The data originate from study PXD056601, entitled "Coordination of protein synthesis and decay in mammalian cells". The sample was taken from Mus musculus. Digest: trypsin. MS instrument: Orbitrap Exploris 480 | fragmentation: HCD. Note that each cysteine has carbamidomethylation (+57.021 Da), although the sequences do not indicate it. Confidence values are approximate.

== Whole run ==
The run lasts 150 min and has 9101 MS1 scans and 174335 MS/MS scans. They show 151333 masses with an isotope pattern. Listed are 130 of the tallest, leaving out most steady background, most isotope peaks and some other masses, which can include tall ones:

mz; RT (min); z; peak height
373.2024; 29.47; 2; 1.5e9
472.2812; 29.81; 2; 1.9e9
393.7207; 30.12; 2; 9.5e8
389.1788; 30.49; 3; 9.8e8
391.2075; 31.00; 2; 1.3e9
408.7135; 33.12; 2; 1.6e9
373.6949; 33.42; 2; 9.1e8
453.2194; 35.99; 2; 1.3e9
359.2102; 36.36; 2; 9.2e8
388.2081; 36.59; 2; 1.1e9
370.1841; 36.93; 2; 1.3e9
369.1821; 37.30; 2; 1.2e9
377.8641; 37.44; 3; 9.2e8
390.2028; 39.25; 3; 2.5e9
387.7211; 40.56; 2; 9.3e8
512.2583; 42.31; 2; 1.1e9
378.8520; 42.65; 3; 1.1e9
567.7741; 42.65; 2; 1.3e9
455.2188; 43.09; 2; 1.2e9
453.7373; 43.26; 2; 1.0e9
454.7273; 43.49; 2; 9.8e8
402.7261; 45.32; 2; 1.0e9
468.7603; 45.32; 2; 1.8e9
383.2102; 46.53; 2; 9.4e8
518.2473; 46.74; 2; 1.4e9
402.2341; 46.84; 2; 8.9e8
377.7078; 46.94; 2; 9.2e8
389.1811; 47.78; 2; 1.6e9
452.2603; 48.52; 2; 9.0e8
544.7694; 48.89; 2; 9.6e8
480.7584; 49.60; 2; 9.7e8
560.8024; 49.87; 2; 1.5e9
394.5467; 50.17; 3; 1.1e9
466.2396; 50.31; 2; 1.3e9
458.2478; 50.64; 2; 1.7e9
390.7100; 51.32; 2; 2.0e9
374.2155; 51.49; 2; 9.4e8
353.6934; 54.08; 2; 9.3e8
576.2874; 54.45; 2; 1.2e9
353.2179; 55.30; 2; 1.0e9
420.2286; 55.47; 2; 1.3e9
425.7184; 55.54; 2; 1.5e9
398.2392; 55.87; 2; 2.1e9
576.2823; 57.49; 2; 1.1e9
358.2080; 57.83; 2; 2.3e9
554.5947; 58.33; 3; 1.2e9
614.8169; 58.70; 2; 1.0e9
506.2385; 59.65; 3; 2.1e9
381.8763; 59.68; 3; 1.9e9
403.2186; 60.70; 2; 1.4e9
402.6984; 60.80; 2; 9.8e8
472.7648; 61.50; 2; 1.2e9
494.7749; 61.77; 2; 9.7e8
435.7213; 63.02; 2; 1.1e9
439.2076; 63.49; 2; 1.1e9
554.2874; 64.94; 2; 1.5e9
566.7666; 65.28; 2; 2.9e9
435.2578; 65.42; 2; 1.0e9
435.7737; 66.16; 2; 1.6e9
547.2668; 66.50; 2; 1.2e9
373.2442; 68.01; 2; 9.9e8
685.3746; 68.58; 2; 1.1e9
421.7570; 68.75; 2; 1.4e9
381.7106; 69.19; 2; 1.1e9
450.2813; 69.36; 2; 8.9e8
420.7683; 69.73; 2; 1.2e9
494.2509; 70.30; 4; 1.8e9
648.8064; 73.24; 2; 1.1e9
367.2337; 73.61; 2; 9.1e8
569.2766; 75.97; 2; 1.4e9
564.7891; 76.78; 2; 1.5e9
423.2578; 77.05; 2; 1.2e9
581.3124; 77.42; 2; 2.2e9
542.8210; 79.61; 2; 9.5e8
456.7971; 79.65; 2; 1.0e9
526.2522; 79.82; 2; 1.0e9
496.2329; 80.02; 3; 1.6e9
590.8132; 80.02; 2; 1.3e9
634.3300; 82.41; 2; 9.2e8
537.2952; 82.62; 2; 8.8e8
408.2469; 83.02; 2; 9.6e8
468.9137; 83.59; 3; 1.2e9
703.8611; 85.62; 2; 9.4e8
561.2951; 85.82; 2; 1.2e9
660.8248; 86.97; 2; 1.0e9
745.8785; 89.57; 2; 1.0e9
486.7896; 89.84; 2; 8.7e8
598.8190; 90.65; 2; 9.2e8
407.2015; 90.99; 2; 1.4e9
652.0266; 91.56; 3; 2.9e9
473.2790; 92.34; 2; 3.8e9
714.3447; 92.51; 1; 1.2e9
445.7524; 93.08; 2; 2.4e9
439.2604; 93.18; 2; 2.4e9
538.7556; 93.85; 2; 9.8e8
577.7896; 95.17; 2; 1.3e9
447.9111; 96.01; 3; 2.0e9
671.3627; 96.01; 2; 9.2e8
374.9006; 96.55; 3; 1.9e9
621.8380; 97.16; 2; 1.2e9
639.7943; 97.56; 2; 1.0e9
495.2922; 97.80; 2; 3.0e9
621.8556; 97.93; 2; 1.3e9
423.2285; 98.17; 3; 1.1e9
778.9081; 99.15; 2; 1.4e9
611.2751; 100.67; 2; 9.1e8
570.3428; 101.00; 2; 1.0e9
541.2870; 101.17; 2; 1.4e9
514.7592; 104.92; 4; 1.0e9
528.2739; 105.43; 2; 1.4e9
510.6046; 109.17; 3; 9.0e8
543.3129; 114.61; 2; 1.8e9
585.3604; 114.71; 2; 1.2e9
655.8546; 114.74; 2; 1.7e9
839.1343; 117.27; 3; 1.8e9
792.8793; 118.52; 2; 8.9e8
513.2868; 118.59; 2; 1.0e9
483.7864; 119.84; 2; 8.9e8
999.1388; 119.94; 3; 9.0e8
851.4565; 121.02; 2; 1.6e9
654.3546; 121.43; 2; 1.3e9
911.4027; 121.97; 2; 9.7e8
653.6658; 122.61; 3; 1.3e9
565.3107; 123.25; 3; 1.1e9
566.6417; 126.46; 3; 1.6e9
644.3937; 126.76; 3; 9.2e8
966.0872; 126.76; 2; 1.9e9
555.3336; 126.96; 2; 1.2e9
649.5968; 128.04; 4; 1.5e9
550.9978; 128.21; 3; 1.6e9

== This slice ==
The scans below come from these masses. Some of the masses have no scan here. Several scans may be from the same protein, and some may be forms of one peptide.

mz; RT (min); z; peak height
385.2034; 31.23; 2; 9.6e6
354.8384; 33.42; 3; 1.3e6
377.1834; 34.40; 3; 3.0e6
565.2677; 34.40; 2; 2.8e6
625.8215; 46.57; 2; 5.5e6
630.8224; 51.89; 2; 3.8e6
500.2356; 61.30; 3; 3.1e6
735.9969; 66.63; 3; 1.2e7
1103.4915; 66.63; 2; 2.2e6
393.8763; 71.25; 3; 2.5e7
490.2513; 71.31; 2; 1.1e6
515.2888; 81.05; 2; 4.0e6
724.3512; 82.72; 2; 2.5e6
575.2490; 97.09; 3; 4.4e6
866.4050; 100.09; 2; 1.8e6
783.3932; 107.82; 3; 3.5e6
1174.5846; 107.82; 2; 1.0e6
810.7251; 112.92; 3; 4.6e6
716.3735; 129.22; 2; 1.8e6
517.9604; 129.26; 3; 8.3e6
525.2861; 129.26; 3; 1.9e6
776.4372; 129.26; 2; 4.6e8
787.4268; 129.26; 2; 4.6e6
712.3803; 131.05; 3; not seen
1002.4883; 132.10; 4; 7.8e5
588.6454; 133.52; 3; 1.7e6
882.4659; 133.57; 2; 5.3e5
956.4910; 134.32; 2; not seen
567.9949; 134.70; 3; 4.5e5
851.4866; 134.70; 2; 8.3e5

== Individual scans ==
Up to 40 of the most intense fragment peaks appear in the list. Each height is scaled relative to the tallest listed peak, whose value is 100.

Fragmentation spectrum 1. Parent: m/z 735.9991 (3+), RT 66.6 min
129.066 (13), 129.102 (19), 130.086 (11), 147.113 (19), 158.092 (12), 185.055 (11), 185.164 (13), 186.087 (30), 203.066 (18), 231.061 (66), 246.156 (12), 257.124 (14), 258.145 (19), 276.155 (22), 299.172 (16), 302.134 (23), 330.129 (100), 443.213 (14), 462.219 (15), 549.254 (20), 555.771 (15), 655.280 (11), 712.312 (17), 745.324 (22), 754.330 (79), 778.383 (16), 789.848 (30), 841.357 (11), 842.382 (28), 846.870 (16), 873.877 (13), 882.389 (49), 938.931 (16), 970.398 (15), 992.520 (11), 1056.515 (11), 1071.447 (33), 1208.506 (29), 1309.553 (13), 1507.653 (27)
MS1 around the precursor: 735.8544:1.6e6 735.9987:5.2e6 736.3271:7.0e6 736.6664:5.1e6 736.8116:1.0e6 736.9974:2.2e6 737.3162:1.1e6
Ranked matches:
1. DDVIANAPTTHTEEYSGEEK, probability 0.99
Source protein: Protein arginine N-methyltransferase 5 (Prmt5, Q8CIG8)
Explained peaks:
129.066 13 unknown
129.102 19 y1-H2O
130.086 11 y1-NH3
147.113 19 y1
158.092 12 int AN-CO
185.055 11 unknown
185.164 13 unknown
186.087 30 int AN
203.066 18 a2
231.061 66 b2
246.156 12 unknown
257.124 14 int ANA
258.145 19 y2-H2O
276.155 22 y2
299.172 16 int IAN
302.134 23 a3
330.129 100 b3
443.213 14 b4
462.219 15 y4
549.254 20 y5
555.771 15 unknown
655.280 11 y11²⁺
712.312 17 y6
745.324 22 y13-H2O²⁺
754.330 79 y13²⁺
778.383 16 unknown
789.848 30 y14²⁺
841.357 11 y7
842.382 28 unknown
846.870 16 y15²⁺
873.877 13 y16-NH3²⁺
882.389 49 y16²⁺
938.931 16 y17²⁺
970.398 15 y8
992.520 11 unknown
1056.515 11 unknown
1071.447 33 y9
1208.506 29 y10
1309.553 13 y11
1507.653 27 y13

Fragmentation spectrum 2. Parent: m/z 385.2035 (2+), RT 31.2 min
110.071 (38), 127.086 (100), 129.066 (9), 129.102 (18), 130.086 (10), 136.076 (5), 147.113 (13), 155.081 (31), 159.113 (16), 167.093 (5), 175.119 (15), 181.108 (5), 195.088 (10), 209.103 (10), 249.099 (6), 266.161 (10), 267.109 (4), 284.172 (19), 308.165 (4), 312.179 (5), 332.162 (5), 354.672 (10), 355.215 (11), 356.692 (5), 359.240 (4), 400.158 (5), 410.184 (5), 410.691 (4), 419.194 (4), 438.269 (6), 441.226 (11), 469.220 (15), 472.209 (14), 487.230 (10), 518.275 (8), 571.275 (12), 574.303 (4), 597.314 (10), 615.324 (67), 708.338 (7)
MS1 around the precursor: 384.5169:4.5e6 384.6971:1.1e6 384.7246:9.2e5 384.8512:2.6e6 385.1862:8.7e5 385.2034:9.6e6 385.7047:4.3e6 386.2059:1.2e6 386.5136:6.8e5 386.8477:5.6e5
Ranked matches:
1. GPPYAHK, probability 0.99
Source protein: Dolichyl-diphosphooligosaccharide--protein glycosyltransferase subunit MAGT1 (Magt1, Q9CQY5) (or a close relative)
Explained peaks:
110.071 38 imm. H
127.086 100 a2
129.066 9 unknown
129.102 18 y1-H2O
130.086 10 y1-NH3
136.076 5 imm. Y
147.113 13 y1
155.081 31 b2
159.113 16 unknown
167.093 5 unknown
175.119 15 unknown
181.108 5 int AH-CO
195.088 10 unknown
209.103 10 int AH
249.099 6 unknown
266.161 10 y2-H2O
267.109 4 unknown
284.172 19 y2
308.165 4 y5²⁺
312.179 5 unknown
332.162 5 int PYA
354.672 10 unknown
355.215 11 unknown
356.692 5 y6²⁺
359.240 4 unknown
400.158 5 unknown
410.184 5 unknown
410.691 4 unknown
419.194 4 unknown
438.269 6 unknown
441.226 11 unknown
469.220 15 int PYAH
472.209 14 unknown
487.230 10 unknown
518.275 8 y4
571.275 12 unknown
574.303 4 unknown
597.314 10 unknown
615.324 67 y5
708.338 7 unknown

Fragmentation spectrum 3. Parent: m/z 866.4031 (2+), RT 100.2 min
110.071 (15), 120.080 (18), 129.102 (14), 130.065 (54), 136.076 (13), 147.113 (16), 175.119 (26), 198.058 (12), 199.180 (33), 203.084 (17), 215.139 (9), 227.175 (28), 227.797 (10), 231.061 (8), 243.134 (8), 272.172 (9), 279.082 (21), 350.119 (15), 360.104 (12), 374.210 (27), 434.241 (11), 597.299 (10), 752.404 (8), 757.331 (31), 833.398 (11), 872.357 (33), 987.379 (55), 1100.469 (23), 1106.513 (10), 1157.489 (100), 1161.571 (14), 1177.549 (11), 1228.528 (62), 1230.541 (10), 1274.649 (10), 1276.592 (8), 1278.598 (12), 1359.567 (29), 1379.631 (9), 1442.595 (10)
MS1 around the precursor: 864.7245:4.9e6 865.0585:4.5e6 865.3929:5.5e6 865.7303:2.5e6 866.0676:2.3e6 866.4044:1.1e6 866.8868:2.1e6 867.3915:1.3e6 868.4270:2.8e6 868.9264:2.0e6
Ranked matches:
1. LLM(+15.99)MAGIDNCYTSAR, probability 0.80
2. LLMM(+15.99)AGIDNCYTSAR, probability 0.05
Positional isomers that this scan does not fully resolve.
Source protein: a variant or close relative of Small ribosomal subunit protein uS5 (Rps2, P25444)
Explained peaks (first sequence):
110.071 15 unknown
120.080 18 unknown
129.102 14 unknown
130.065 54 unknown
136.076 13 imm. Y
147.113 16 unknown
175.119 26 y1
198.058 12 unknown
199.180 33 a2
203.084 17 unknown
215.139 9 unknown
227.175 28 b2
227.797 10 unknown
231.061 8 unknown
243.134 8 unknown
272.172 9 unknown
279.082 21 unknown
350.119 15 int M(+15.99)MA
360.104 12 unknown
374.210 27 b3
434.241 11 unknown
597.299 10 y5
752.404 8 unknown
757.331 31 y6
833.398 11 unknown
872.357 33 unknown
987.379 55 unknown
1100.469 23 unknown
1106.513 10 unknown
1157.489 100 unknown
1161.571 14 unknown
1177.549 11 unknown
1228.528 62 unknown
1230.541 10 unknown
1274.649 10 unknown
1276.592 8 unknown
1278.598 12 unknown
1359.567 29 unknown
1379.631 9 unknown
1442.595 10 unknown

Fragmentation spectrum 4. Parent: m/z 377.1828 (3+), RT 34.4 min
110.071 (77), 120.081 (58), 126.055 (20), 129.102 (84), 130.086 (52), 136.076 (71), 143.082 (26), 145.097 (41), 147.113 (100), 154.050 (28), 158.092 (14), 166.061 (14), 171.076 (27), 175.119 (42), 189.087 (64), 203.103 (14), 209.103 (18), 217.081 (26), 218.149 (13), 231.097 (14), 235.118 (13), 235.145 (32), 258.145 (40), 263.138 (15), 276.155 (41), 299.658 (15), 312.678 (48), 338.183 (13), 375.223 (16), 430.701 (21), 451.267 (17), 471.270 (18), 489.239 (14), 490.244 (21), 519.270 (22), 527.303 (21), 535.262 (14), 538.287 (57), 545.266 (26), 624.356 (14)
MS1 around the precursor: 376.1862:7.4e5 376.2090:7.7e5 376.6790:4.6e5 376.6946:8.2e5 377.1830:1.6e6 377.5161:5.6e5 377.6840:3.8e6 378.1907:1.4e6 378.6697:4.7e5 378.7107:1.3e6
Ranked matches:
1. TAPHCLESSK, probability 0.60
Source protein: Transmembrane and coiled-coil domain protein 3 (Tmcc3, Q8R310), if the peptide is right
Explained peaks:
110.071 77 imm. H
120.081 58 unknown
126.055 20 unknown
129.102 84 y1-H2O
130.086 52 y1-NH3
136.076 71 unknown
143.082 26 unknown
145.097 41 a2
147.113 100 y1
154.050 28 unknown
158.092 14 unknown
166.061 14 unknown
171.076 27 unknown
175.119 42 unknown
189.087 64 unknown
203.103 14 unknown
209.103 18 unknown
217.081 26 unknown
218.149 13 unknown
231.097 14 unknown
235.118 13 unknown
235.145 32 unknown
258.145 40 unknown
263.138 15 unknown
276.155 41 unknown
299.658 15 unknown
312.678 48 unknown
338.183 13 unknown
375.223 16 unknown
430.701 21 y7²⁺
451.267 17 unknown
471.270 18 unknown
489.239 14 unknown
490.244 21 unknown
519.270 22 unknown
527.303 21 unknown
535.262 14 unknown
538.287 57 unknown
545.266 26 unknown
624.356 14 unknown

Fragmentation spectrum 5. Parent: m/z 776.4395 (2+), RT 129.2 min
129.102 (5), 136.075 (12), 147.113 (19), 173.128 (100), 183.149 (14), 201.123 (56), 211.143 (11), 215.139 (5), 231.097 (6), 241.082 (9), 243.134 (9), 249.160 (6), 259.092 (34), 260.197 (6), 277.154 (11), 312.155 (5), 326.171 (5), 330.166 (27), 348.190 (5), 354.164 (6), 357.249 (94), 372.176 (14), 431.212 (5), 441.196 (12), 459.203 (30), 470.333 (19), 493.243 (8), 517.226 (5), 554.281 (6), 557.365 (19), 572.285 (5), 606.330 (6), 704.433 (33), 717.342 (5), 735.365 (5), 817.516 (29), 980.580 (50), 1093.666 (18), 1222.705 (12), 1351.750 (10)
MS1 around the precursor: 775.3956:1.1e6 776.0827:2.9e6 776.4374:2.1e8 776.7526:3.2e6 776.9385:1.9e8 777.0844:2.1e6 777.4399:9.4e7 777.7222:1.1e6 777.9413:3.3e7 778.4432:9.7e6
Ranked matches:
1. SLEEIYLFSLPIK, probability 0.99
Source protein: Small ribosomal subunit protein uS5 (Rps2, P25444)
Explained peaks:
129.102 5 y1-H2O
136.075 12 imm. Y
147.113 19 y1
173.128 100 a2
183.149 14 int LP-CO
201.123 56 b2
211.143 11 int LP
215.139 5 int LE-CO
231.097 6 int EE-CO
241.082 9 int EE-H2O
243.134 9 int LE
249.160 6 int IY-CO
259.092 34 int EE
260.197 6 y2
277.154 11 int IY
312.155 5 b3-H2O
326.171 5 unknown
330.166 27 b3
348.190 5 int LFS
354.164 6 int LEE-H2O
357.249 94 y3
372.176 14 int LEE
431.212 5 unknown
441.196 12 b4-H2O
459.203 30 unknown
470.333 19 y4
493.243 8 unknown
517.226 5 unknown
554.281 6 b5-H2O
557.365 19 y5
572.285 5 unknown
606.330 6 unknown
704.433 33 y6
717.342 5 b6-H2O
735.365 5 unknown
817.516 29 y7
980.580 50 y8
1093.666 18 y9
1222.705 12 y10
1351.750 10 y11

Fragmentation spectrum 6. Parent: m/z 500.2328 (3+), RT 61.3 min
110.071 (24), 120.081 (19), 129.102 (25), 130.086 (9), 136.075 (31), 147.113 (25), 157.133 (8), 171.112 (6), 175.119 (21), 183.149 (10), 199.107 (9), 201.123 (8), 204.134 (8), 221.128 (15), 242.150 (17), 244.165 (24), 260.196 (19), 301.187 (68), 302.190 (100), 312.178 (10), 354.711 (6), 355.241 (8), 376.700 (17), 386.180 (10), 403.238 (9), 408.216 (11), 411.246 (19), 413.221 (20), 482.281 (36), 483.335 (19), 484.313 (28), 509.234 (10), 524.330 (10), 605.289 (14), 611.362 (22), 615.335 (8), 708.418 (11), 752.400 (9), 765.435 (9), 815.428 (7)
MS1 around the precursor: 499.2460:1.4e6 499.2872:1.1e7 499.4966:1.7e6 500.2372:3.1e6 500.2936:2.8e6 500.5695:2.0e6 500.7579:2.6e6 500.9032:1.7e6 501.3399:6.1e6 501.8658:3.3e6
Ranked matches: not identified

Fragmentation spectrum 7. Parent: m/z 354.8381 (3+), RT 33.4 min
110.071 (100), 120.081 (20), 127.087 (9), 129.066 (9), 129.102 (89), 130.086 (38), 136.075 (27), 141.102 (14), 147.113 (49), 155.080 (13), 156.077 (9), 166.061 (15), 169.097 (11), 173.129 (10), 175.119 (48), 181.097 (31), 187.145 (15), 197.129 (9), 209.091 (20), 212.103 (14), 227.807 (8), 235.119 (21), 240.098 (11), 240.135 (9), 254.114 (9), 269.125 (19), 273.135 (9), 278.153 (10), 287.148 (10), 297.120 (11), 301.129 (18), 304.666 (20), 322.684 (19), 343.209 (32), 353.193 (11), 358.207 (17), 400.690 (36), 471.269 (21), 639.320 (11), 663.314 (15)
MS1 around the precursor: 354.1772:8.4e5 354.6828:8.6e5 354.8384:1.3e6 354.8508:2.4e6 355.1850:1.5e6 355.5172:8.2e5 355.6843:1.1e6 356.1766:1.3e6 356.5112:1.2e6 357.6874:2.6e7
Ranked matches: no reliable match

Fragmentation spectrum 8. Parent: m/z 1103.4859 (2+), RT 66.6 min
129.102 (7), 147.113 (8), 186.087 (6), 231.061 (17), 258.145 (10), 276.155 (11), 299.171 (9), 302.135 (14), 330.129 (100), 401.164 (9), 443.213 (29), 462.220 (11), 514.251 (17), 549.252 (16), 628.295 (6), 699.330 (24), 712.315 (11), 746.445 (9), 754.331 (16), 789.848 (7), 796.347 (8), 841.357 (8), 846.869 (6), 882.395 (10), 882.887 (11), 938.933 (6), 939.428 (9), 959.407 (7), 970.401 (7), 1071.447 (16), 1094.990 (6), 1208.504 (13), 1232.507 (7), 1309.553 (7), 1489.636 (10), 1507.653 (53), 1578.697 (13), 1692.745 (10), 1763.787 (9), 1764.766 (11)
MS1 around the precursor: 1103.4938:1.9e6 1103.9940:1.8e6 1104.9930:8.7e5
Same neutral mass as scan 1, at another charge and at about the same time. Recurring here: that scan's y10, y11, y13, y13²⁺, y14²⁺, y15²⁺, y16²⁺ and y17²⁺.
Ranked matches:
1. DDVIANAPTTHTEEYSGEEK, probability 0.90
Source protein: Protein arginine N-methyltransferase 5 (Prmt5, Q8CIG8)
Explained peaks:
129.102 7 y1-H2O
147.113 8 y1
186.087 6 int AN
231.061 17 b2
258.145 10 y2-H2O
276.155 11 y2
299.171 9 int IAN
302.135 14 a3
330.129 100 b3
401.164 9 unknown
443.213 29 b4
462.220 11 y4
514.251 17 b5
549.252 16 y5
628.295 6 b6
699.330 24 b7
712.315 11 y6
746.445 9 unknown
754.331 16 y13²⁺
789.848 7 y14²⁺
796.347 8 unknown
841.357 8 y7
846.869 6 y15²⁺
882.395 10 y16²⁺
882.887 11 unknown
938.933 6 y17²⁺
939.428 9 y17²⁺ iso1
959.407 7 unknown
970.401 7 y8
1071.447 16 y9
1094.990 6 precursor-NH3²⁺
1208.504 13 y10
1232.507 7 unknown
1309.553 7 y11
1489.636 10 y13-H2O
1507.653 53 y13
1578.697 13 y14
1692.745 10 y15
1763.787 9 y16
1764.766 11 unknown

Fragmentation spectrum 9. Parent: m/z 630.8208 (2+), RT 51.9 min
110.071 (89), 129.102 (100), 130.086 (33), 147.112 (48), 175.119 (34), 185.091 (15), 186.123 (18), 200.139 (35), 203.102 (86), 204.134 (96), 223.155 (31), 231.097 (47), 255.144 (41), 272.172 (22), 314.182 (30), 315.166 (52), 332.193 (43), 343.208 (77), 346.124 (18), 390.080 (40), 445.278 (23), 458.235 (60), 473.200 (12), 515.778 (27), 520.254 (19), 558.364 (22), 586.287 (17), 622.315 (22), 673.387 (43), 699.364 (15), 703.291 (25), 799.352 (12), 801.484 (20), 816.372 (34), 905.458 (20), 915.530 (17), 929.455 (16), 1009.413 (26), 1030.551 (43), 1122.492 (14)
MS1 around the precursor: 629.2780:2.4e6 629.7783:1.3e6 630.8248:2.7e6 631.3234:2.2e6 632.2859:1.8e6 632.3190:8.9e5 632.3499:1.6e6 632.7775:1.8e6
Ranked matches:
1. NLQGQTVCNVK, probability 0.90
Source protein: MKIAA0225 protein (Nup205, Q6ZQG1)
Explained peaks:
110.071 89 unknown
129.102 100 y1-H2O
130.086 33 y1-NH3
147.112 48 y1
175.119 34 unknown
185.091 15 unknown
186.123 18 unknown
200.139 35 a2
203.102 86 unknown
204.134 96 unknown
223.155 31 unknown
231.097 47 unknown
255.144 41 unknown
272.172 22 unknown
314.182 30 unknown
315.166 52 unknown
332.193 43 unknown
343.208 77 unknown
346.124 18 unknown
390.080 40 unknown
445.278 23 unknown
458.235 60 unknown
473.200 12 unknown
515.778 27 unknown
520.254 19 y4
558.364 22 unknown
586.287 17 unknown
622.315 22 precursor-NH3²⁺
673.387 43 unknown
699.364 15 unknown
703.291 25 unknown
799.352 12 unknown
801.484 20 unknown
816.372 34 unknown
905.458 20 y8
915.530 17 unknown
929.455 16 unknown
1009.413 26 unknown
1030.551 43 unknown
1122.492 14 unknown

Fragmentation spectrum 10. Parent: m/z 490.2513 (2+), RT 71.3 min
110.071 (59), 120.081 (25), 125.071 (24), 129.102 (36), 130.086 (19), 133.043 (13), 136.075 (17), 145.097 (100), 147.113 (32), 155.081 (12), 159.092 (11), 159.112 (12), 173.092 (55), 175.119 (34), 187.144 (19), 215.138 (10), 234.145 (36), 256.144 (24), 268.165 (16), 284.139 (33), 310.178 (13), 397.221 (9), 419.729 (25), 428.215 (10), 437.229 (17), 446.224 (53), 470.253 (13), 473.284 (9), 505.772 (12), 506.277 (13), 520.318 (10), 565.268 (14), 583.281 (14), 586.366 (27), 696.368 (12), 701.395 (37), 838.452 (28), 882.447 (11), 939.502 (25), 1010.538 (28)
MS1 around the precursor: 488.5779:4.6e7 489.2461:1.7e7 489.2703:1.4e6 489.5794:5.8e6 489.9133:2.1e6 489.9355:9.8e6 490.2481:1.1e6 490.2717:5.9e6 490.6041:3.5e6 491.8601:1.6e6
Ranked matches:
1. PWIHPDSK, probability 0.99
Source protein: Protein arginine N-methyltransferase 5 (Prmt5, Q8CIG8)
Explained peaks:
110.071 59 imm. H
120.081 25 unknown
125.071 24 unknown
129.102 36 y1-H2O
130.086 19 y1-NH3
133.043 13 unknown
136.075 17 unknown
145.097 100 unknown
147.113 32 y1
155.081 12 unknown
159.092 11 imm. W
159.112 12 unknown
173.092 55 unknown
175.119 34 unknown
187.144 19 unknown
215.138 10 unknown
234.145 36 y2
256.144 24 a2
268.165 16 unknown
284.139 33 b2
310.178 13 unknown
397.221 9 b3
419.729 25 unknown
428.215 10 y4-H2O
437.229 17 int WIH
446.224 53 y4
470.253 13 unknown
473.284 9 unknown
505.772 12 unknown
506.277 13 unknown
520.318 10 unknown
565.268 14 y5-H2O
583.281 14 y5
586.366 27 unknown
696.368 12 y6
701.395 37 unknown
838.452 28 unknown
882.447 11 y7
939.502 25 unknown
1010.538 28 unknown

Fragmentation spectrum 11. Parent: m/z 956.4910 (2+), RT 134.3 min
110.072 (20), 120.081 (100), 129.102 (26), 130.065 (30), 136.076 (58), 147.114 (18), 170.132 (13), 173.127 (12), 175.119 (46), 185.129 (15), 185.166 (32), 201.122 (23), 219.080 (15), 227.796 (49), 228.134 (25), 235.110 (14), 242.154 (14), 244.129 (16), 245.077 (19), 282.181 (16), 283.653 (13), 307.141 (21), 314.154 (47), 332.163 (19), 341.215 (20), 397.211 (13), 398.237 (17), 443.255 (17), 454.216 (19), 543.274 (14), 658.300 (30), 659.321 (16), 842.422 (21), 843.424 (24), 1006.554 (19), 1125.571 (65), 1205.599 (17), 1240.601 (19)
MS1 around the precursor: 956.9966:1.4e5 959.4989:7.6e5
Ranked matches:
1. MSILNLDPSVALGFFCK, probability 0.99
Source protein: Cysteine protease ATG4A (Atg4a, Q8C9S8)
Explained peaks:
110.072 20 unknown
120.081 100 imm. F
129.102 26 y1-H2O
130.065 30 unknown
136.076 58 unknown
147.114 18 y1
170.132 13 unknown
173.127 12 unknown
175.119 46 unknown
185.129 15 unknown
185.166 32 unknown
201.122 23 unknown
219.080 15 b2
227.796 49 unknown
228.134 25 unknown
235.110 14 unknown
242.154 14 unknown
244.129 16 unknown
245.077 19 unknown
282.181 16 unknown
283.653 13 unknown
307.141 21 y2
314.154 47 b3-H2O
332.163 19 b3
341.215 20 int ILN
397.211 13 unknown
398.237 17 unknown
443.255 17 unknown
454.216 19 y3
543.274 14 unknown
658.300 30 y5
659.321 16 unknown
842.422 21 y7
843.424 24 unknown
1006.554 19 unknown
1125.571 65 y10
1205.599 17 unknown
1240.601 19 y11

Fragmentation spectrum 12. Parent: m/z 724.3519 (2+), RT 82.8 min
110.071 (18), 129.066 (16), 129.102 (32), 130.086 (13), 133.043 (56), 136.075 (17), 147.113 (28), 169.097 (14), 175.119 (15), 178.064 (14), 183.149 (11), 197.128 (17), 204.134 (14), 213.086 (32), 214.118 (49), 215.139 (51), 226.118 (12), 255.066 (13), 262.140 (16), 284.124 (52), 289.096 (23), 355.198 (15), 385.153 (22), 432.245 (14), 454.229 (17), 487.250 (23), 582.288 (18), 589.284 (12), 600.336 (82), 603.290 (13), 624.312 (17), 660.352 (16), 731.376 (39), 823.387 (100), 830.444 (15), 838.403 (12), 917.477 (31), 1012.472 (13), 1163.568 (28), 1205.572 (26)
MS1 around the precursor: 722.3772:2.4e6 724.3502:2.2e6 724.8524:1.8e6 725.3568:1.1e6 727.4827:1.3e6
Ranked matches:
1. ELCQSVMPAGIDK, probability 0.99
Source protein: MKIAA0225 protein (Nup205, Q6ZQG1)
Explained peaks:
110.071 18 unknown
129.066 16 unknown
129.102 32 y1-H2O
130.086 13 y1-NH3
133.043 56 imm. C(cam)
136.075 17 unknown
147.113 28 y1
169.097 14 unknown
175.119 15 unknown
178.064 14 unknown
183.149 11 unknown
197.128 17 unknown
204.134 14 unknown
213.086 32 unknown
214.118 49 unknown
215.139 51 a2
226.118 12 int PAG
255.066 13 unknown
262.140 16 y2
284.124 52 unknown
289.096 23 unknown
355.198 15 unknown
385.153 22 b3-H2O
432.245 14 y4
454.229 17 int PAGID
487.250 23 unknown
582.288 18 unknown
589.284 12 unknown
600.336 82 y6
603.290 13 y11²⁺
624.312 17 unknown
660.352 16 unknown
731.376 39 y7
823.387 100 unknown
830.444 15 y8
838.403 12 unknown
917.477 31 y9
1012.472 13 unknown
1163.568 28 unknown
1205.572 26 y11

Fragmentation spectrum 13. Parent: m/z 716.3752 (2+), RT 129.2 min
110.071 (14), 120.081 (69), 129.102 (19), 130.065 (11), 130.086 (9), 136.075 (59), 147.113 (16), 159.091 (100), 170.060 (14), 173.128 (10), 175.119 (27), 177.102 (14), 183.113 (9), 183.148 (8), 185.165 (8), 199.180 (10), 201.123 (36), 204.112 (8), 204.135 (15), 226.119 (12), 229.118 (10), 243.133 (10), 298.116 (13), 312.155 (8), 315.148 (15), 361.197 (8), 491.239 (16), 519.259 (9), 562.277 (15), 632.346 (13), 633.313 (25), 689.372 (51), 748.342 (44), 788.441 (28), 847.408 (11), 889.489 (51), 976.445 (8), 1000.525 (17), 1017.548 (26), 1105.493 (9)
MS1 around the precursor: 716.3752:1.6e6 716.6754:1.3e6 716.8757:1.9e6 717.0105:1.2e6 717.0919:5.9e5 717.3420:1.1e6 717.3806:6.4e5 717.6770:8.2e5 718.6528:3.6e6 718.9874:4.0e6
Ranked matches:
1. DIWQTVGSALWR, probability 0.99
Source protein: MKIAA0225 protein (Nup205, Q6ZQG1)
Explained peaks:
110.071 14 unknown
120.081 69 unknown
129.102 19 unknown
130.065 11 unknown
130.086 9 unknown
136.075 59 unknown
147.113 16 unknown
159.091 100 imm. W
170.060 14 unknown
173.128 10 unknown
175.119 27 y1
177.102 14 unknown
183.113 9 unknown
183.148 8 unknown
185.165 8 unknown
199.180 10 unknown
201.123 36 a2
204.112 8 unknown
204.135 15 unknown
226.119 12 unknown
229.118 10 b2
243.133 10 unknown
298.116 13 unknown
312.155 8 unknown
315.148 15 unknown
361.197 8 y2
491.239 16 unknown
519.259 9 unknown
562.277 15 unknown
632.346 13 y5
633.313 25 unknown
689.372 51 y6
748.342 44 unknown
788.441 28 y7
847.408 11 unknown
889.489 51 y8
976.445 8 unknown
1000.525 17 y9-NH3
1017.548 26 y9
1105.493 9 unknown

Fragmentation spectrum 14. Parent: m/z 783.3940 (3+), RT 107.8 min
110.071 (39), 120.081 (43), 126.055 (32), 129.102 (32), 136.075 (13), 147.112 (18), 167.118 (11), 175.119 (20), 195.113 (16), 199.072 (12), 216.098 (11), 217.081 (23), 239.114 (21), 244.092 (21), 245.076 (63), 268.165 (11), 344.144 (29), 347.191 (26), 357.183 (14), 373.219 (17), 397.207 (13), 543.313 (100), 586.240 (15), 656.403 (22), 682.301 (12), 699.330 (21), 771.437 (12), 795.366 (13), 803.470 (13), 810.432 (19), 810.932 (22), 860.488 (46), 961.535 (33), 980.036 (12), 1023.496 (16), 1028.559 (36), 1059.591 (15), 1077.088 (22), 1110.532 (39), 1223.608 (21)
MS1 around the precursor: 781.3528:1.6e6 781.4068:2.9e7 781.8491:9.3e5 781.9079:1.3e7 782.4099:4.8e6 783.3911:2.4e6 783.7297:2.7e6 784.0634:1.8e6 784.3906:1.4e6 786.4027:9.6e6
Ranked matches:
1. VDQNELVSASESQTGFLPVAEK, probability 0.90
Source protein: High affinity cationic amino acid transporter 1 (Slc7a1, Q09143)
Explained peaks:
110.071 39 unknown
120.081 43 imm. F
126.055 32 unknown
129.102 32 y1-H2O
136.075 13 unknown
147.112 18 y1
167.118 11 unknown
175.119 20 unknown
195.113 16 unknown
199.072 12 unknown
216.098 11 unknown
217.081 23 unknown
239.114 21 unknown
244.092 21 unknown
245.076 63 unknown
268.165 11 int PVA
344.144 29 unknown
347.191 26 y3
357.183 14 unknown
373.219 17 unknown
397.207 13 int PVAE
543.313 100 y5
586.240 15 b5
656.403 22 y6
682.301 12 b6-NH3
699.330 21 b6
771.437 12 unknown
795.366 13 unknown
803.470 13 y7
810.432 19 unknown
810.932 22 unknown
860.488 46 y8
961.535 33 y9
980.036 12 unknown
1023.496 16 unknown
1028.559 36 unknown
1059.591 15 unknown
1077.088 22 unknown
1110.532 39 unknown
1223.608 21 unknown

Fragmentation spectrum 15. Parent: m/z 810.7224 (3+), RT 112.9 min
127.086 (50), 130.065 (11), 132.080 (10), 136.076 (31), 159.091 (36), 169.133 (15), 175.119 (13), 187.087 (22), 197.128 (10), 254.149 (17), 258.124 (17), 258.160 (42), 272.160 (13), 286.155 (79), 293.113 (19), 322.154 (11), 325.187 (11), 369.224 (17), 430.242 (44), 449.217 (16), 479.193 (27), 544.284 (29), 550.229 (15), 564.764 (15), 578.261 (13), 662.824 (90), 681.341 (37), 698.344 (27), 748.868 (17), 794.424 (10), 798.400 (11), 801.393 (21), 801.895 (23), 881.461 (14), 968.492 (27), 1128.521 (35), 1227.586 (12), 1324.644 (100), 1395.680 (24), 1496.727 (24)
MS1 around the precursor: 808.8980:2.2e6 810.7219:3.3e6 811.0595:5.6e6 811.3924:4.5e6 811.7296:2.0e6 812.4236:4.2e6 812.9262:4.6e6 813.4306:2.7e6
Ranked matches:
1. VWYEWAVTAPVCSSIHNPTGR, probability 0.99
Source protein: Protein arginine N-methyltransferase 5 (Prmt5, Q8CIG8)
Explained peaks:
127.086 50 unknown
130.065 11 unknown
132.080 10 unknown
136.076 31 imm. Y
159.091 36 imm. W
169.133 15 int PV-CO
175.119 13 y1
187.087 22 unknown
197.128 10 int PV
254.149 17 int AVT-H2O
258.124 17 int WA
258.160 42 a2
272.160 13 int AVT
286.155 79 b2
293.113 19 int YE
322.154 11 unknown
325.187 11 unknown
369.224 17 unknown
430.242 44 y4
449.217 16 b3
479.193 27 int WYE
544.284 29 y5
550.229 15 int YEWA
564.764 15 y10²⁺
578.261 13 b4
662.824 90 y12²⁺
681.341 37 y6
698.344 27 y13²⁺
748.868 17 y14²⁺
794.424 10 y7
798.400 11 y15²⁺
801.393 21 unknown
801.895 23 unknown
881.461 14 y8
968.492 27 y9
1128.521 35 y10
1227.586 12 y11
1324.644 100 y12
1395.680 24 y13
1496.727 24 y14

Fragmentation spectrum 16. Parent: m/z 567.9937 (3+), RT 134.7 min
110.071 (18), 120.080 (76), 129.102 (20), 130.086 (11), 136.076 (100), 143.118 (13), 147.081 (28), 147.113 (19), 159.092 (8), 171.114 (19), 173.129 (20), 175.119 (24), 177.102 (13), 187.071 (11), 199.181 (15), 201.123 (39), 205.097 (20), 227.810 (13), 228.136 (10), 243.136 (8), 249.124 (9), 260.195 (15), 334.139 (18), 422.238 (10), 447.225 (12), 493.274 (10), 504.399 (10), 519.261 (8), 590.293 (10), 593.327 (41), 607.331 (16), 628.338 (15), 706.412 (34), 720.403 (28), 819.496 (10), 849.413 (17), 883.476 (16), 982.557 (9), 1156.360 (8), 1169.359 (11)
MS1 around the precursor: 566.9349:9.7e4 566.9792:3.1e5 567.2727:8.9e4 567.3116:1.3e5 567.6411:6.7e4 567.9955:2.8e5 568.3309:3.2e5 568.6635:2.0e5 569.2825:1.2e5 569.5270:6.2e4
Ranked matches:
1. NPPNLALYLLGFELK, probability 0.90
Source protein: MKIAA0225 protein (Nup205, Q6ZQG1)
Explained peaks:
110.071 18 unknown
120.080 76 imm. F
129.102 20 y1-H2O
130.086 11 y1-NH3
136.076 100 imm. Y
143.118 13 int LG-CO
147.081 28 unknown
147.113 19 y1
159.092 8 unknown
171.114 19 int LG
173.129 20 unknown
175.119 24 unknown
177.102 13 int GF-CO
187.071 11 unknown
199.181 15 unknown
201.123 39 unknown
205.097 20 int GF
227.810 13 unknown
228.136 10 int NL
243.136 8 int EL
249.124 9 unknown
260.195 15 y2
334.139 18 int GFE
422.238 10 int PPNL
447.225 12 int LGFE
493.274 10 int PPNLA
504.399 10 unknown
519.261 8 b5-NH3
590.293 10 b6-NH3
593.327 41 y5
607.331 16 unknown
628.338 15 unknown
706.412 34 y6
720.403 28 b7
819.496 10 y7
849.413 17 unknown
883.476 16 b8
982.557 9 y8
1156.360 8 unknown
1169.359 11 unknown

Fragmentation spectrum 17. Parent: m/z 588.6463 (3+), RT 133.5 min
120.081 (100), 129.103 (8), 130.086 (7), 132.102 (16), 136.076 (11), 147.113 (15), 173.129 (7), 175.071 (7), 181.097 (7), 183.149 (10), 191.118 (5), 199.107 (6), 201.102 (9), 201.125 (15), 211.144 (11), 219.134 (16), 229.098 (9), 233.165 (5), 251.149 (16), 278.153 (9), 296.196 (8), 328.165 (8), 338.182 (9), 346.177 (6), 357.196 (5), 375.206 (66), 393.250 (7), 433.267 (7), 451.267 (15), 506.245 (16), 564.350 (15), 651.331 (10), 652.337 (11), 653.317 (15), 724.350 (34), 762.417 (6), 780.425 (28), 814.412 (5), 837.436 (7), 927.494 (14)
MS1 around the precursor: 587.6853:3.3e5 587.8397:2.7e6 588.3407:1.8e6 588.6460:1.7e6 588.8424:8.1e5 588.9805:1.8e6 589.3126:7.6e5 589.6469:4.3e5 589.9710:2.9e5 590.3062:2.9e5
Ranked matches:
1. IHSLITDFLAFMPMK, probability 0.99
Source protein: MKIAA0225 protein (Nup205, Q6ZQG1)
Explained peaks:
120.081 100 imm. F
129.103 8 y1-H2O
130.086 7 y1-NH3
132.102 16 unknown
136.076 11 unknown
147.113 15 y1
173.129 7 int SL-CO
175.071 7 unknown
181.097 7 unknown
183.149 10 unknown
191.118 5 unknown
199.107 6 unknown
201.102 9 unknown
201.125 15 int SL
211.144 11 unknown
219.134 16 unknown
229.098 9 int MP
233.165 5 unknown
251.149 16 b2
278.153 9 y2
296.196 8 unknown
328.165 8 unknown
338.182 9 b3
346.177 6 unknown
357.196 5 y3-H2O
375.206 66 y3
393.250 7 unknown
433.267 7 unknown
451.267 15 b4
506.245 16 y4
564.350 15 b5
651.331 10 unknown
652.337 11 unknown
653.317 15 y5
724.350 34 y6
762.417 6 b7-H2O
780.425 28 b7
814.412 5 unknown
837.436 7 y7
927.494 14 b8

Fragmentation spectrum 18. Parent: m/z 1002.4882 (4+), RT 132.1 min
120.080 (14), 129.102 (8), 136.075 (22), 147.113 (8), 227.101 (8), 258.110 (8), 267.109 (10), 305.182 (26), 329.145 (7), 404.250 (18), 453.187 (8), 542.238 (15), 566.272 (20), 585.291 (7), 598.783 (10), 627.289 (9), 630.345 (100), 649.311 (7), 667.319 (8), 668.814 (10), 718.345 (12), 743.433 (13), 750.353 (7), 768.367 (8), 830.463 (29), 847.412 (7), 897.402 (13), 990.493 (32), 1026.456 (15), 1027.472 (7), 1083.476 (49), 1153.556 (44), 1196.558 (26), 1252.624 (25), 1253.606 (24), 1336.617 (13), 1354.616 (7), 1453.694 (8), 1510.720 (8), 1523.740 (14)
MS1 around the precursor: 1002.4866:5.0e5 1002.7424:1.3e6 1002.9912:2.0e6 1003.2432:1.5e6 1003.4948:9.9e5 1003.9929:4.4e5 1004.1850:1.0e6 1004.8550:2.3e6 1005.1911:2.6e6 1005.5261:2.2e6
Ranked matches:
1. HEWITTEEGIGTVGISNFAQEALGDVVYCSLPEVGTK, probability 0.99
Source protein: Glycine cleavage system H protein, mitochondrial (Gcsh, Q91WK5)
Explained peaks:
120.080 14 imm. F
129.102 8 y1-H2O
136.075 22 imm. Y
147.113 8 y1
227.101 8 int PE
258.110 8 int QE
267.109 10 b2
305.182 26 y3
329.145 7 int AQE
404.250 18 y4
453.187 8 b3
542.238 15 b9²⁺
566.272 20 b4
585.291 7 unknown
598.783 10 b10²⁺
627.289 9 b11²⁺
630.345 100 y6
649.311 7 b5-H2O
667.319 8 b5
668.814 10 b12-H2O²⁺
718.345 12 b13-H2O²⁺
743.433 13 y7
750.353 7 b6-H2O
768.367 8 b6
830.463 29 y8
847.412 7 unknown
897.402 13 b7
990.493 32 y9
1026.456 15 b8
1027.472 7 unknown
1083.476 49 b9
1153.556 44 y10
1196.558 26 b10
1252.624 25 y11
1253.606 24 unknown
1336.617 13 b12-H2O
1354.616 7 b12
1453.694 8 b13
1510.720 8 b14
1523.740 14 y14

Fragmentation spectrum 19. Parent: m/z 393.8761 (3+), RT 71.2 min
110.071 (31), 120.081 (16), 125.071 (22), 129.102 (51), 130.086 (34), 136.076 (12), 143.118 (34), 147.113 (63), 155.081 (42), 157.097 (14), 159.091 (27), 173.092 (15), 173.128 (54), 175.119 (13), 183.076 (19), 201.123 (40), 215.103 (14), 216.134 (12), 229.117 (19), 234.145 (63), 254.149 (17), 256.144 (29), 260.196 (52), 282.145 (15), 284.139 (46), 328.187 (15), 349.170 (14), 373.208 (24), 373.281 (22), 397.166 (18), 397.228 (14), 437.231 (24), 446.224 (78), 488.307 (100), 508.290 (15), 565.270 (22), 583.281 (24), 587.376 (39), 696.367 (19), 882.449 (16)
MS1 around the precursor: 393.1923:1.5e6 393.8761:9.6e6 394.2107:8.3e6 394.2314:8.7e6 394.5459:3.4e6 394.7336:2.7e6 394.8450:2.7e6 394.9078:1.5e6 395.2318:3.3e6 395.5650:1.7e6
Compared with scan 10, the neutral mass is about 200.12 Da heavier. Recurring here: scan 10's y1, y2, y4, y5, y6 and y7.
Ranked matches:
1. LSPWIHPDSK, probability 0.99
Source protein: Protein arginine N-methyltransferase 5 (Prmt5, Q8CIG8)
Explained peaks:
110.071 31 imm. H
120.081 16 unknown
125.071 22 unknown
129.102 51 y1-H2O
130.086 34 y1-NH3
136.076 12 unknown
143.118 34 unknown
147.113 63 y1
155.081 42 unknown
157.097 14 unknown
159.091 27 imm. W
173.092 15 unknown
173.128 54 a2
175.119 13 unknown
183.076 19 unknown
201.123 40 b2
215.103 14 y4-NH3²⁺
216.134 12 y2-H2O
229.117 19 unknown
234.145 63 y2
254.149 17 unknown
256.144 29 int PW-CO
260.196 52 unknown
282.145 15 unknown
284.139 46 int PW
328.187 15 unknown
349.170 14 y3
373.208 24 unknown
373.281 22 unknown
397.166 18 unknown
397.228 14 unknown
437.231 24 int WIH
446.224 78 y4
488.307 100 unknown
508.290 15 unknown
565.270 22 y5-H2O
583.281 24 y5
587.376 39 unknown
696.367 19 y6
882.449 16 y7

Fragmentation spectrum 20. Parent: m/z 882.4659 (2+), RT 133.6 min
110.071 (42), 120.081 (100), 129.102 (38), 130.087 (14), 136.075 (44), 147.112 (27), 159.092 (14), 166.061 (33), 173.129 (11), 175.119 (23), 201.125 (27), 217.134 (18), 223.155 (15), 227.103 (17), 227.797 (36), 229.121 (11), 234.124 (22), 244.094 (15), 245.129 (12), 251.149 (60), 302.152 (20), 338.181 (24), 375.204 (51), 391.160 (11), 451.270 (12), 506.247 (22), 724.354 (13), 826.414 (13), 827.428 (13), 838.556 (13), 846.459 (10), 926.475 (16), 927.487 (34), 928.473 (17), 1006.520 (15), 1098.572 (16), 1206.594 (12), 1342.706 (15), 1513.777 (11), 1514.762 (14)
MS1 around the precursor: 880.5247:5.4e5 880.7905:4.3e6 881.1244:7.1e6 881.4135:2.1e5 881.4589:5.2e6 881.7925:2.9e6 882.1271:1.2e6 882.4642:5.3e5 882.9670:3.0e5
The same neutral mass as scan 17, in a different charge state and at about the same time. Recurring here: scan 17's b2, b3, b4, b8, y1, y3, y4 and y6.
Ranked matches:
1. IHSLITDFLAFMPMK, probability 0.99
Source protein: MKIAA0225 protein (Nup205, Q6ZQG1)
Explained peaks:
110.071 42 imm. H
120.081 100 imm. F
129.102 38 y1-H2O
130.087 14 y1-NH3
136.075 44 unknown
147.112 27 y1
159.092 14 unknown
166.061 33 unknown
173.129 11 unknown
175.119 23 unknown
201.125 27 unknown
217.134 18 unknown
223.155 15 a2
227.103 17 unknown
227.797 36 unknown
229.121 11 unknown
234.124 22 unknown
244.094 15 unknown
245.129 12 unknown
251.149 60 b2
302.152 20 unknown
338.181 24 b3
375.204 51 y3
391.160 11 unknown
451.270 12 b4
506.247 22 y4
724.354 13 y6
826.414 13 unknown
827.428 13 unknown
838.556 13 unknown
846.459 10 unknown
926.475 16 unknown
927.487 34 b8
928.473 17 unknown
1006.520 15 unknown
1098.572 16 unknown
1206.594 12 unknown
1342.706 15 unknown
1513.777 11 y13
1514.762 14 unknown

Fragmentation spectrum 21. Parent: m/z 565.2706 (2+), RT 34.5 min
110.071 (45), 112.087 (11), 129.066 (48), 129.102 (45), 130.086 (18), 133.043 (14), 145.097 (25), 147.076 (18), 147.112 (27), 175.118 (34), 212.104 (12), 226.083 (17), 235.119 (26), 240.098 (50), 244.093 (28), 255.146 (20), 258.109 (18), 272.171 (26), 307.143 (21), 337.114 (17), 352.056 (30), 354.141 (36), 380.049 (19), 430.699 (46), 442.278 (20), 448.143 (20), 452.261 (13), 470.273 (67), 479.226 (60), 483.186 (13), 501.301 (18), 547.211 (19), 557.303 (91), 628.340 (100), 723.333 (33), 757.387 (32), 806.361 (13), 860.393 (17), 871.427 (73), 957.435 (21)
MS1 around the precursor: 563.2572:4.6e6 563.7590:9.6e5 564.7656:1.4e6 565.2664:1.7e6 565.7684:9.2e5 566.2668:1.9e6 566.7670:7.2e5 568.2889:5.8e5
Ranked matches:
1. EQNEASPTPR isolated at M+1, probability 0.90
Explained peaks:
110.071 45 unknown
112.087 11 imm. R-NH3
129.066 48 unknown
129.102 45 unknown
130.086 18 unknown
133.043 14 unknown
145.097 25 unknown
147.076 18 unknown
147.112 27 unknown
175.118 34 y1
212.104 12 unknown
226.083 17 int NE-H2O
235.119 26 unknown
240.098 50 b2-H2O
244.093 28 int NE
255.146 20 y2-NH3
258.109 18 b2
272.171 26 y2
307.143 21 unknown
337.114 17 unknown
352.056 30 unknown
354.141 36 b3-H2O
380.049 19 unknown
430.699 46 unknown
442.278 20 unknown
448.143 20 unknown
452.261 13 y4-H2O
470.273 67 y4
479.226 60 unknown
483.186 13 b4-H2O
501.301 18 unknown
547.211 19 unknown
557.303 91 y5
628.340 100 y6
723.333 33 unknown
757.387 32 y7
806.361 13 unknown
860.393 17 unknown
871.427 73 y8
957.435 21 unknown

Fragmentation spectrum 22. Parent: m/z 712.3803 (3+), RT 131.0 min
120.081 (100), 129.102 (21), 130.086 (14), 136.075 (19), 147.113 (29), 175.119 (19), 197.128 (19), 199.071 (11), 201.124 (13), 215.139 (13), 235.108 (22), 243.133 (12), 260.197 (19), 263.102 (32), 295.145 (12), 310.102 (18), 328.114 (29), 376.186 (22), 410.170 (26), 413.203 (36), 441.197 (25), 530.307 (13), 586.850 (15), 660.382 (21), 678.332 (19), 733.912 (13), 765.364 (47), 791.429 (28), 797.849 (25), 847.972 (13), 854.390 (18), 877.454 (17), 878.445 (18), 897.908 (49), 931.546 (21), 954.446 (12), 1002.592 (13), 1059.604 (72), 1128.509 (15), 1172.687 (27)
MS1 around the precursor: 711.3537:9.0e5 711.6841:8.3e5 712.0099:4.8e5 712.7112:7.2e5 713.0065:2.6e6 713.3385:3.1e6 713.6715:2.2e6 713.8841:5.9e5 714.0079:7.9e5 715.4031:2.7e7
Ranked matches:
1. E(-18.01)SEIIDFFLGASLKDEVLK, probability 0.30
2. ES(-18.01)EIIDFFLGASLKDEVLK, probability 0.30
3. ESE(-18.01)IIDFFLGASLKDEVLK, probability 0.30
Positional isomers that this scan does not fully resolve.
Source protein: Small ribosomal subunit protein uS5 (Rps2, P25444)
Explained peaks (first sequence):
120.081 100 imm. F
129.102 21 y1-H2O
130.086 14 y1-NH3
136.075 19 unknown
147.113 29 y1
175.119 19 unknown
197.128 19 unknown
199.071 11 b2
201.124 13 int SL
215.139 13 int EI-CO
235.108 22 int DF-CO
243.133 12 int EI
260.197 19 y2
263.102 32 int DF
295.145 12 int FF
310.102 18 b3-H2O
328.114 29 b3
376.186 22 int IDF
410.170 26 int DFF
413.203 36 a4
441.197 25 b4
530.307 13 y10²⁺
586.850 15 y11²⁺
660.382 21 y12²⁺
678.332 19 unknown
733.912 13 y13²⁺
765.364 47 unknown
791.429 28 y14²⁺
797.849 25 unknown
847.972 13 y15²⁺
854.390 18 unknown
877.454 17 unknown
878.445 18 unknown
897.908 49 unknown
931.546 21 y8
954.446 12 unknown
1002.592 13 y9
1059.604 72 y10
1128.509 15 unknown
1172.687 27 y11

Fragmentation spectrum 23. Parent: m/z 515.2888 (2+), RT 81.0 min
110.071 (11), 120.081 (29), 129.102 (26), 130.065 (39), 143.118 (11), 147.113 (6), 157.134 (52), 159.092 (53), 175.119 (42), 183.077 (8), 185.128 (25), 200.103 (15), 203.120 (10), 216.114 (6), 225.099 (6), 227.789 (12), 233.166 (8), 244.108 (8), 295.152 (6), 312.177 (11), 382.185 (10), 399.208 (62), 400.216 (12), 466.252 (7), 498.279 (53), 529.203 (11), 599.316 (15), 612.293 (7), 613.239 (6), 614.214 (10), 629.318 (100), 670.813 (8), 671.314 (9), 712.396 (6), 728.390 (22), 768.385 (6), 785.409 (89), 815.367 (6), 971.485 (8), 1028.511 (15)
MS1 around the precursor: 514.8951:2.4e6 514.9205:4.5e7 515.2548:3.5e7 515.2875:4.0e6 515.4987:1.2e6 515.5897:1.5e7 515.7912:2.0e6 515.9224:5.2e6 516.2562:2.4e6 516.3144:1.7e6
Ranked matches:
1. KPSSQALGNK, probability 0.65
Source protein: Predicted gene, 20812 (Gm20812, J3QPZ4), if the peptide is right
Explained peaks:
110.071 11 unknown
120.081 29 unknown
129.102 26 y1-H2O
130.065 39 unknown
143.118 11 unknown
147.113 6 y1
157.134 52 unknown
159.092 53 unknown
175.119 42 unknown
183.077 8 unknown
185.128 25 unknown
200.103 15 unknown
203.120 10 unknown
216.114 6 unknown
225.099 6 unknown
227.789 12 unknown
233.166 8 unknown
244.108 8 unknown
295.152 6 unknown
312.177 11 unknown
382.185 10 unknown
399.208 62 unknown
400.216 12 b4
466.252 7 unknown
498.279 53 unknown
529.203 11 unknown
599.316 15 b6
612.293 7 unknown
613.239 6 unknown
614.214 10 unknown
629.318 100 unknown
670.813 8 unknown
671.314 9 unknown
712.396 6 b7
728.390 22 unknown
768.385 6 unknown
785.409 89 unknown
815.367 6 unknown
971.485 8 unknown
1028.511 15 unknown

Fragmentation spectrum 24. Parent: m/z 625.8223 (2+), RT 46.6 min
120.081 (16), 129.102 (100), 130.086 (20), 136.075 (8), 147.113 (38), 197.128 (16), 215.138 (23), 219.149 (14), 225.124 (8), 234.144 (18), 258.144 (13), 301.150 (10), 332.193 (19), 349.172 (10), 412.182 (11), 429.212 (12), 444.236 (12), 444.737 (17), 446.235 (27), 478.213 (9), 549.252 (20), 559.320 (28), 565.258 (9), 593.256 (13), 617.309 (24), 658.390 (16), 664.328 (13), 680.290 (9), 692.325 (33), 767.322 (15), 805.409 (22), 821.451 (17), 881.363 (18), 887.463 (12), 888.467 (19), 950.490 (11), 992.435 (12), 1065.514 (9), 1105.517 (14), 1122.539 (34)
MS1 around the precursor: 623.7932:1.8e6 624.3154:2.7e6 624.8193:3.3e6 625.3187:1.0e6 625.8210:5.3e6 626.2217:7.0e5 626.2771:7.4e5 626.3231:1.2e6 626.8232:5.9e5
Ranked matches:
1. KGDEYVINGQK, probability 0.99
Source protein: Medium-chain specific acyl-CoA dehydrogenase, mitochondrial (Acadm, P45952)
Explained peaks:
120.081 16 unknown
129.102 100 y1-H2O
130.086 20 y1-NH3
136.075 8 imm. Y
147.113 38 y1
197.128 16 unknown
215.138 23 unknown
219.149 14 unknown
225.124 8 unknown
234.144 18 unknown
258.144 13 y2-NH3
301.150 10 b3
332.193 19 y3
349.172 10 unknown
412.182 11 b4-H2O
429.212 12 y4-NH3
444.236 12 unknown
444.737 17 unknown
446.235 27 y4
478.213 9 unknown
549.252 20 unknown
559.320 28 y5
565.258 9 a5
593.256 13 b5
617.309 24 precursor-NH3²⁺
658.390 16 y6
664.328 13 a6
680.290 9 unknown
692.325 33 b6
767.322 15 unknown
805.409 22 b7
821.451 17 y7
881.363 18 unknown
887.463 12 unknown
888.467 19 unknown
950.490 11 y8
992.435 12 unknown
1065.514 9 y9
1105.517 14 y10-NH3
1122.539 34 y10
Probable co-eluting peptide: ELQNSMAEDSK, charge 2, m/z 626.28; its peaks: y2 234.144, y3 349.172, y4 478.213, y5 549.252, y6 680.290, y7 767.322, y8 881.363

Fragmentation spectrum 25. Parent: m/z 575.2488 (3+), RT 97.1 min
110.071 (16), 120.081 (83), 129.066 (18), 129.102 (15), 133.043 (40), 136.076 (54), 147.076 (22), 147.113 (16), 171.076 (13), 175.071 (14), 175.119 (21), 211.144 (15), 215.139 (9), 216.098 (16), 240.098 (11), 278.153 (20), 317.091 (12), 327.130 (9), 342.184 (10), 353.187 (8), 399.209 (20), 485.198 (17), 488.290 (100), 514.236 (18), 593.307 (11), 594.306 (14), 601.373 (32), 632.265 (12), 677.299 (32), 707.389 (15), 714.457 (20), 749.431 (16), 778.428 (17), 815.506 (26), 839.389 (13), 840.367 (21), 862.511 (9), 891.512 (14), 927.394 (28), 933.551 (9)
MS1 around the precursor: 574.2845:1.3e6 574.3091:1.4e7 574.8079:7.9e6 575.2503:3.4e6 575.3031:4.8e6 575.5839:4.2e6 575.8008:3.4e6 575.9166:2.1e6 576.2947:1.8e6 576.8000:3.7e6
Ranked matches:
1. QSATDFFSYYDSHR, probability 0.99
Source protein: MKIAA0225 protein (Nup205, Q6ZQG1)
Explained peaks:
110.071 16 imm. H
120.081 83 imm. F
129.066 18 unknown
129.102 15 unknown
133.043 40 unknown
136.076 54 imm. Y
147.076 22 unknown
147.113 16 unknown
171.076 13 unknown
175.071 14 unknown
175.119 21 y1
211.144 15 unknown
215.139 9 unknown
216.098 16 b2
240.098 11 unknown
278.153 20 unknown
317.091 12 unknown
327.130 9 unknown
342.184 10 unknown
353.187 8 unknown
399.209 20 y3
485.198 17 b5-H2O
488.290 100 unknown
514.236 18 y4
593.307 11 unknown
594.306 14 unknown
601.373 32 unknown
632.265 12 b6-H2O
677.299 32 y5
707.389 15 unknown
714.457 20 unknown
749.431 16 unknown
778.428 17 unknown
815.506 26 unknown
839.389 13 unknown
840.367 21 y6
862.511 9 unknown
891.512 14 unknown
927.394 28 y7
933.551 9 unknown
Probable co-eluting peptide: SSCTIIPLMK, charge 2, m/z 575.30; its peaks: y1 147.113, b2 175.071, y2 278.153, y4 488.290, y5 601.373, y6 714.457, y7 815.506

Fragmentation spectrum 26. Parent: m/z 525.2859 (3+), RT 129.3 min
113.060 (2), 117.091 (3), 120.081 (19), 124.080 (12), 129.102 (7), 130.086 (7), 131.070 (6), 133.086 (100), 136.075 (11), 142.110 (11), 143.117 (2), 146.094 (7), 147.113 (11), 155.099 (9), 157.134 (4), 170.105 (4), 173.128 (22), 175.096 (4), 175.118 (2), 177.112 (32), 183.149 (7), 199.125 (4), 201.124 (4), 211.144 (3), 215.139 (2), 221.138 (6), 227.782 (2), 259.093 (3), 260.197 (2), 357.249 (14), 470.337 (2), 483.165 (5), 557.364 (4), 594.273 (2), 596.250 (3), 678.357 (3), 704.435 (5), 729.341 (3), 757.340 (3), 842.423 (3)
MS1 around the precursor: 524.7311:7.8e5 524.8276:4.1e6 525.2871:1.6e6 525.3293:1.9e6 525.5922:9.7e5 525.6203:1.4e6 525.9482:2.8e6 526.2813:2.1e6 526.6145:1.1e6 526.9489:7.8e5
Compared with scan 5, the neutral mass is about 21.97 Da heavier. Recurring here: that scan's b2, y1, y2, y3, y4, y5 and y6.
Ranked matches:
1. SLEEIYLFSLPIK plus a sodium ion in place of a proton (+21.982 Da), site not determined, probability 0.90
Source protein: Small ribosomal subunit protein uS5 (Rps2, P25444)
Explained peaks:
113.060 2 unknown
117.091 3 unknown
120.081 19 imm. F
124.080 12 unknown
129.102 7 y1-H2O
130.086 7 y1-NH3
131.070 6 unknown
133.086 100 unknown
136.075 11 imm. Y
142.110 11 unknown
143.117 2 unknown
146.094 7 unknown
147.113 11 y1
155.099 9 unknown
157.134 4 unknown
170.105 4 unknown
173.128 22 a2
175.096 4 unknown
175.118 2 unknown
177.112 32 unknown
183.149 7 unknown
199.125 4 unknown
201.124 4 b2
211.144 3 unknown
215.139 2 unknown
221.138 6 unknown
227.782 2 unknown
259.093 3 unknown
260.197 2 y2
357.249 14 y3
470.337 2 y4
483.165 5 unknown
557.364 4 y5
594.273 2 b5
596.250 3 unknown
678.357 3 y11-H2O²⁺
704.435 5 y6
729.341 3 a6
757.340 3 b6
842.423 3 unknown

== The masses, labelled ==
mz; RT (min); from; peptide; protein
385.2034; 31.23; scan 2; GPPYAHK; Magt1 (or a close relative)
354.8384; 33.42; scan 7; unknown; -
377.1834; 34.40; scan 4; TAPHCLESSK (uncertain); Tmcc3, if the peptide is right
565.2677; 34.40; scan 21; EQNEASPTPR isolated at M+1; -
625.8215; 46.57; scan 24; KGDEYVINGQK; Acadm
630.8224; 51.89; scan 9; NLQGQTVCNVK; Nup205
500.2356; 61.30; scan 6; unknown; -
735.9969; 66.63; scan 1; DDVIANAPTTHTEEYSGEEK; Prmt5
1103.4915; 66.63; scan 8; DDVIANAPTTHTEEYSGEEK; Prmt5
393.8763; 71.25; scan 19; LSPWIHPDSK; Prmt5
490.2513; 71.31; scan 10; PWIHPDSK; Prmt5
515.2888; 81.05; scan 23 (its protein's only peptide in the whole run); KPSSQALGNK (uncertain); Predicted gene, 20812 (J3QPZ4), if the peptide is right (rests on one peptide)
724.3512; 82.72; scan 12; ELCQSVMPAGIDK; Nup205
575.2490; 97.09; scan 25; QSATDFFSYYDSHR; Nup205
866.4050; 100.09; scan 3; LLM(+15.99)MAGIDNCYTSAR (site uncertain); a variant or close relative of Rps2
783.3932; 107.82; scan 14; VDQNELVSASESQTGFLPVAEK; Slc7a1
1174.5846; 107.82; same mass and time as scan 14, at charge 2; VDQNELVSASESQTGFLPVAEK; Slc7a1
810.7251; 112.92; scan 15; VWYEWAVTAPVCSSIHNPTGR; Prmt5
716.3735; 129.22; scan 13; DIWQTVGSALWR; Nup205
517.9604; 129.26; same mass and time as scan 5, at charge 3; SLEEIYLFSLPIK; Rps2
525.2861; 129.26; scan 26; SLEEIYLFSLPIK with a sodium ion in place of a proton (+21.982 Da) (unlocalised); Rps2
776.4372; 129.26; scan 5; SLEEIYLFSLPIK; Rps2
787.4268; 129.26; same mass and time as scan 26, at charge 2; SLEEIYLFSLPIK plus a sodium ion in place of a proton (+21.982 Da), site not determined; Rps2
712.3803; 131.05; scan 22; E(-18.01)SEIIDFFLGASLKDEVLK (site uncertain); Rps2
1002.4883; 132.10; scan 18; HEWITTEEGIGTVGISNFAQEALGDVVYCSLPEVGTK; Gcsh
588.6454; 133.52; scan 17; IHSLITDFLAFMPMK; Nup205
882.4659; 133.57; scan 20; IHSLITDFLAFMPMK; Nup205
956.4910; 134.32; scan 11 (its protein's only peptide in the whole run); MSILNLDPSVALGFFCK; Atg4a (rests on one peptide)
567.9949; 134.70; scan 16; NPPNLALYLLGFELK; Nup205
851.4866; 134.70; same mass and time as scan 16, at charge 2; NPPNLALYLLGFELK; Nup205

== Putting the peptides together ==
- Scans 1, 8, 10, 15 and 19: 4 peptides of Protein arginine N-methyltransferase 5 (Prmt5, Q8CIG8). These scans cover residues 86-95, 165-184 and 611-631 of its 637 residues.
- Scans 3, 5, 22 and 26: 3 peptides of Small ribosomal subunit protein uS5 (Rps2, P25444) or of its close relatives.
- Scans 9, 12, 13, 16, 17, 20 and 25: 6 peptides of MKIAA0225 protein (Nup205, Q6ZQG1). These scans cover residues 78-89, 451-465, 1057-1071, 1279-1289, 1881-1894 and 1913-1925 of its 2067 residues.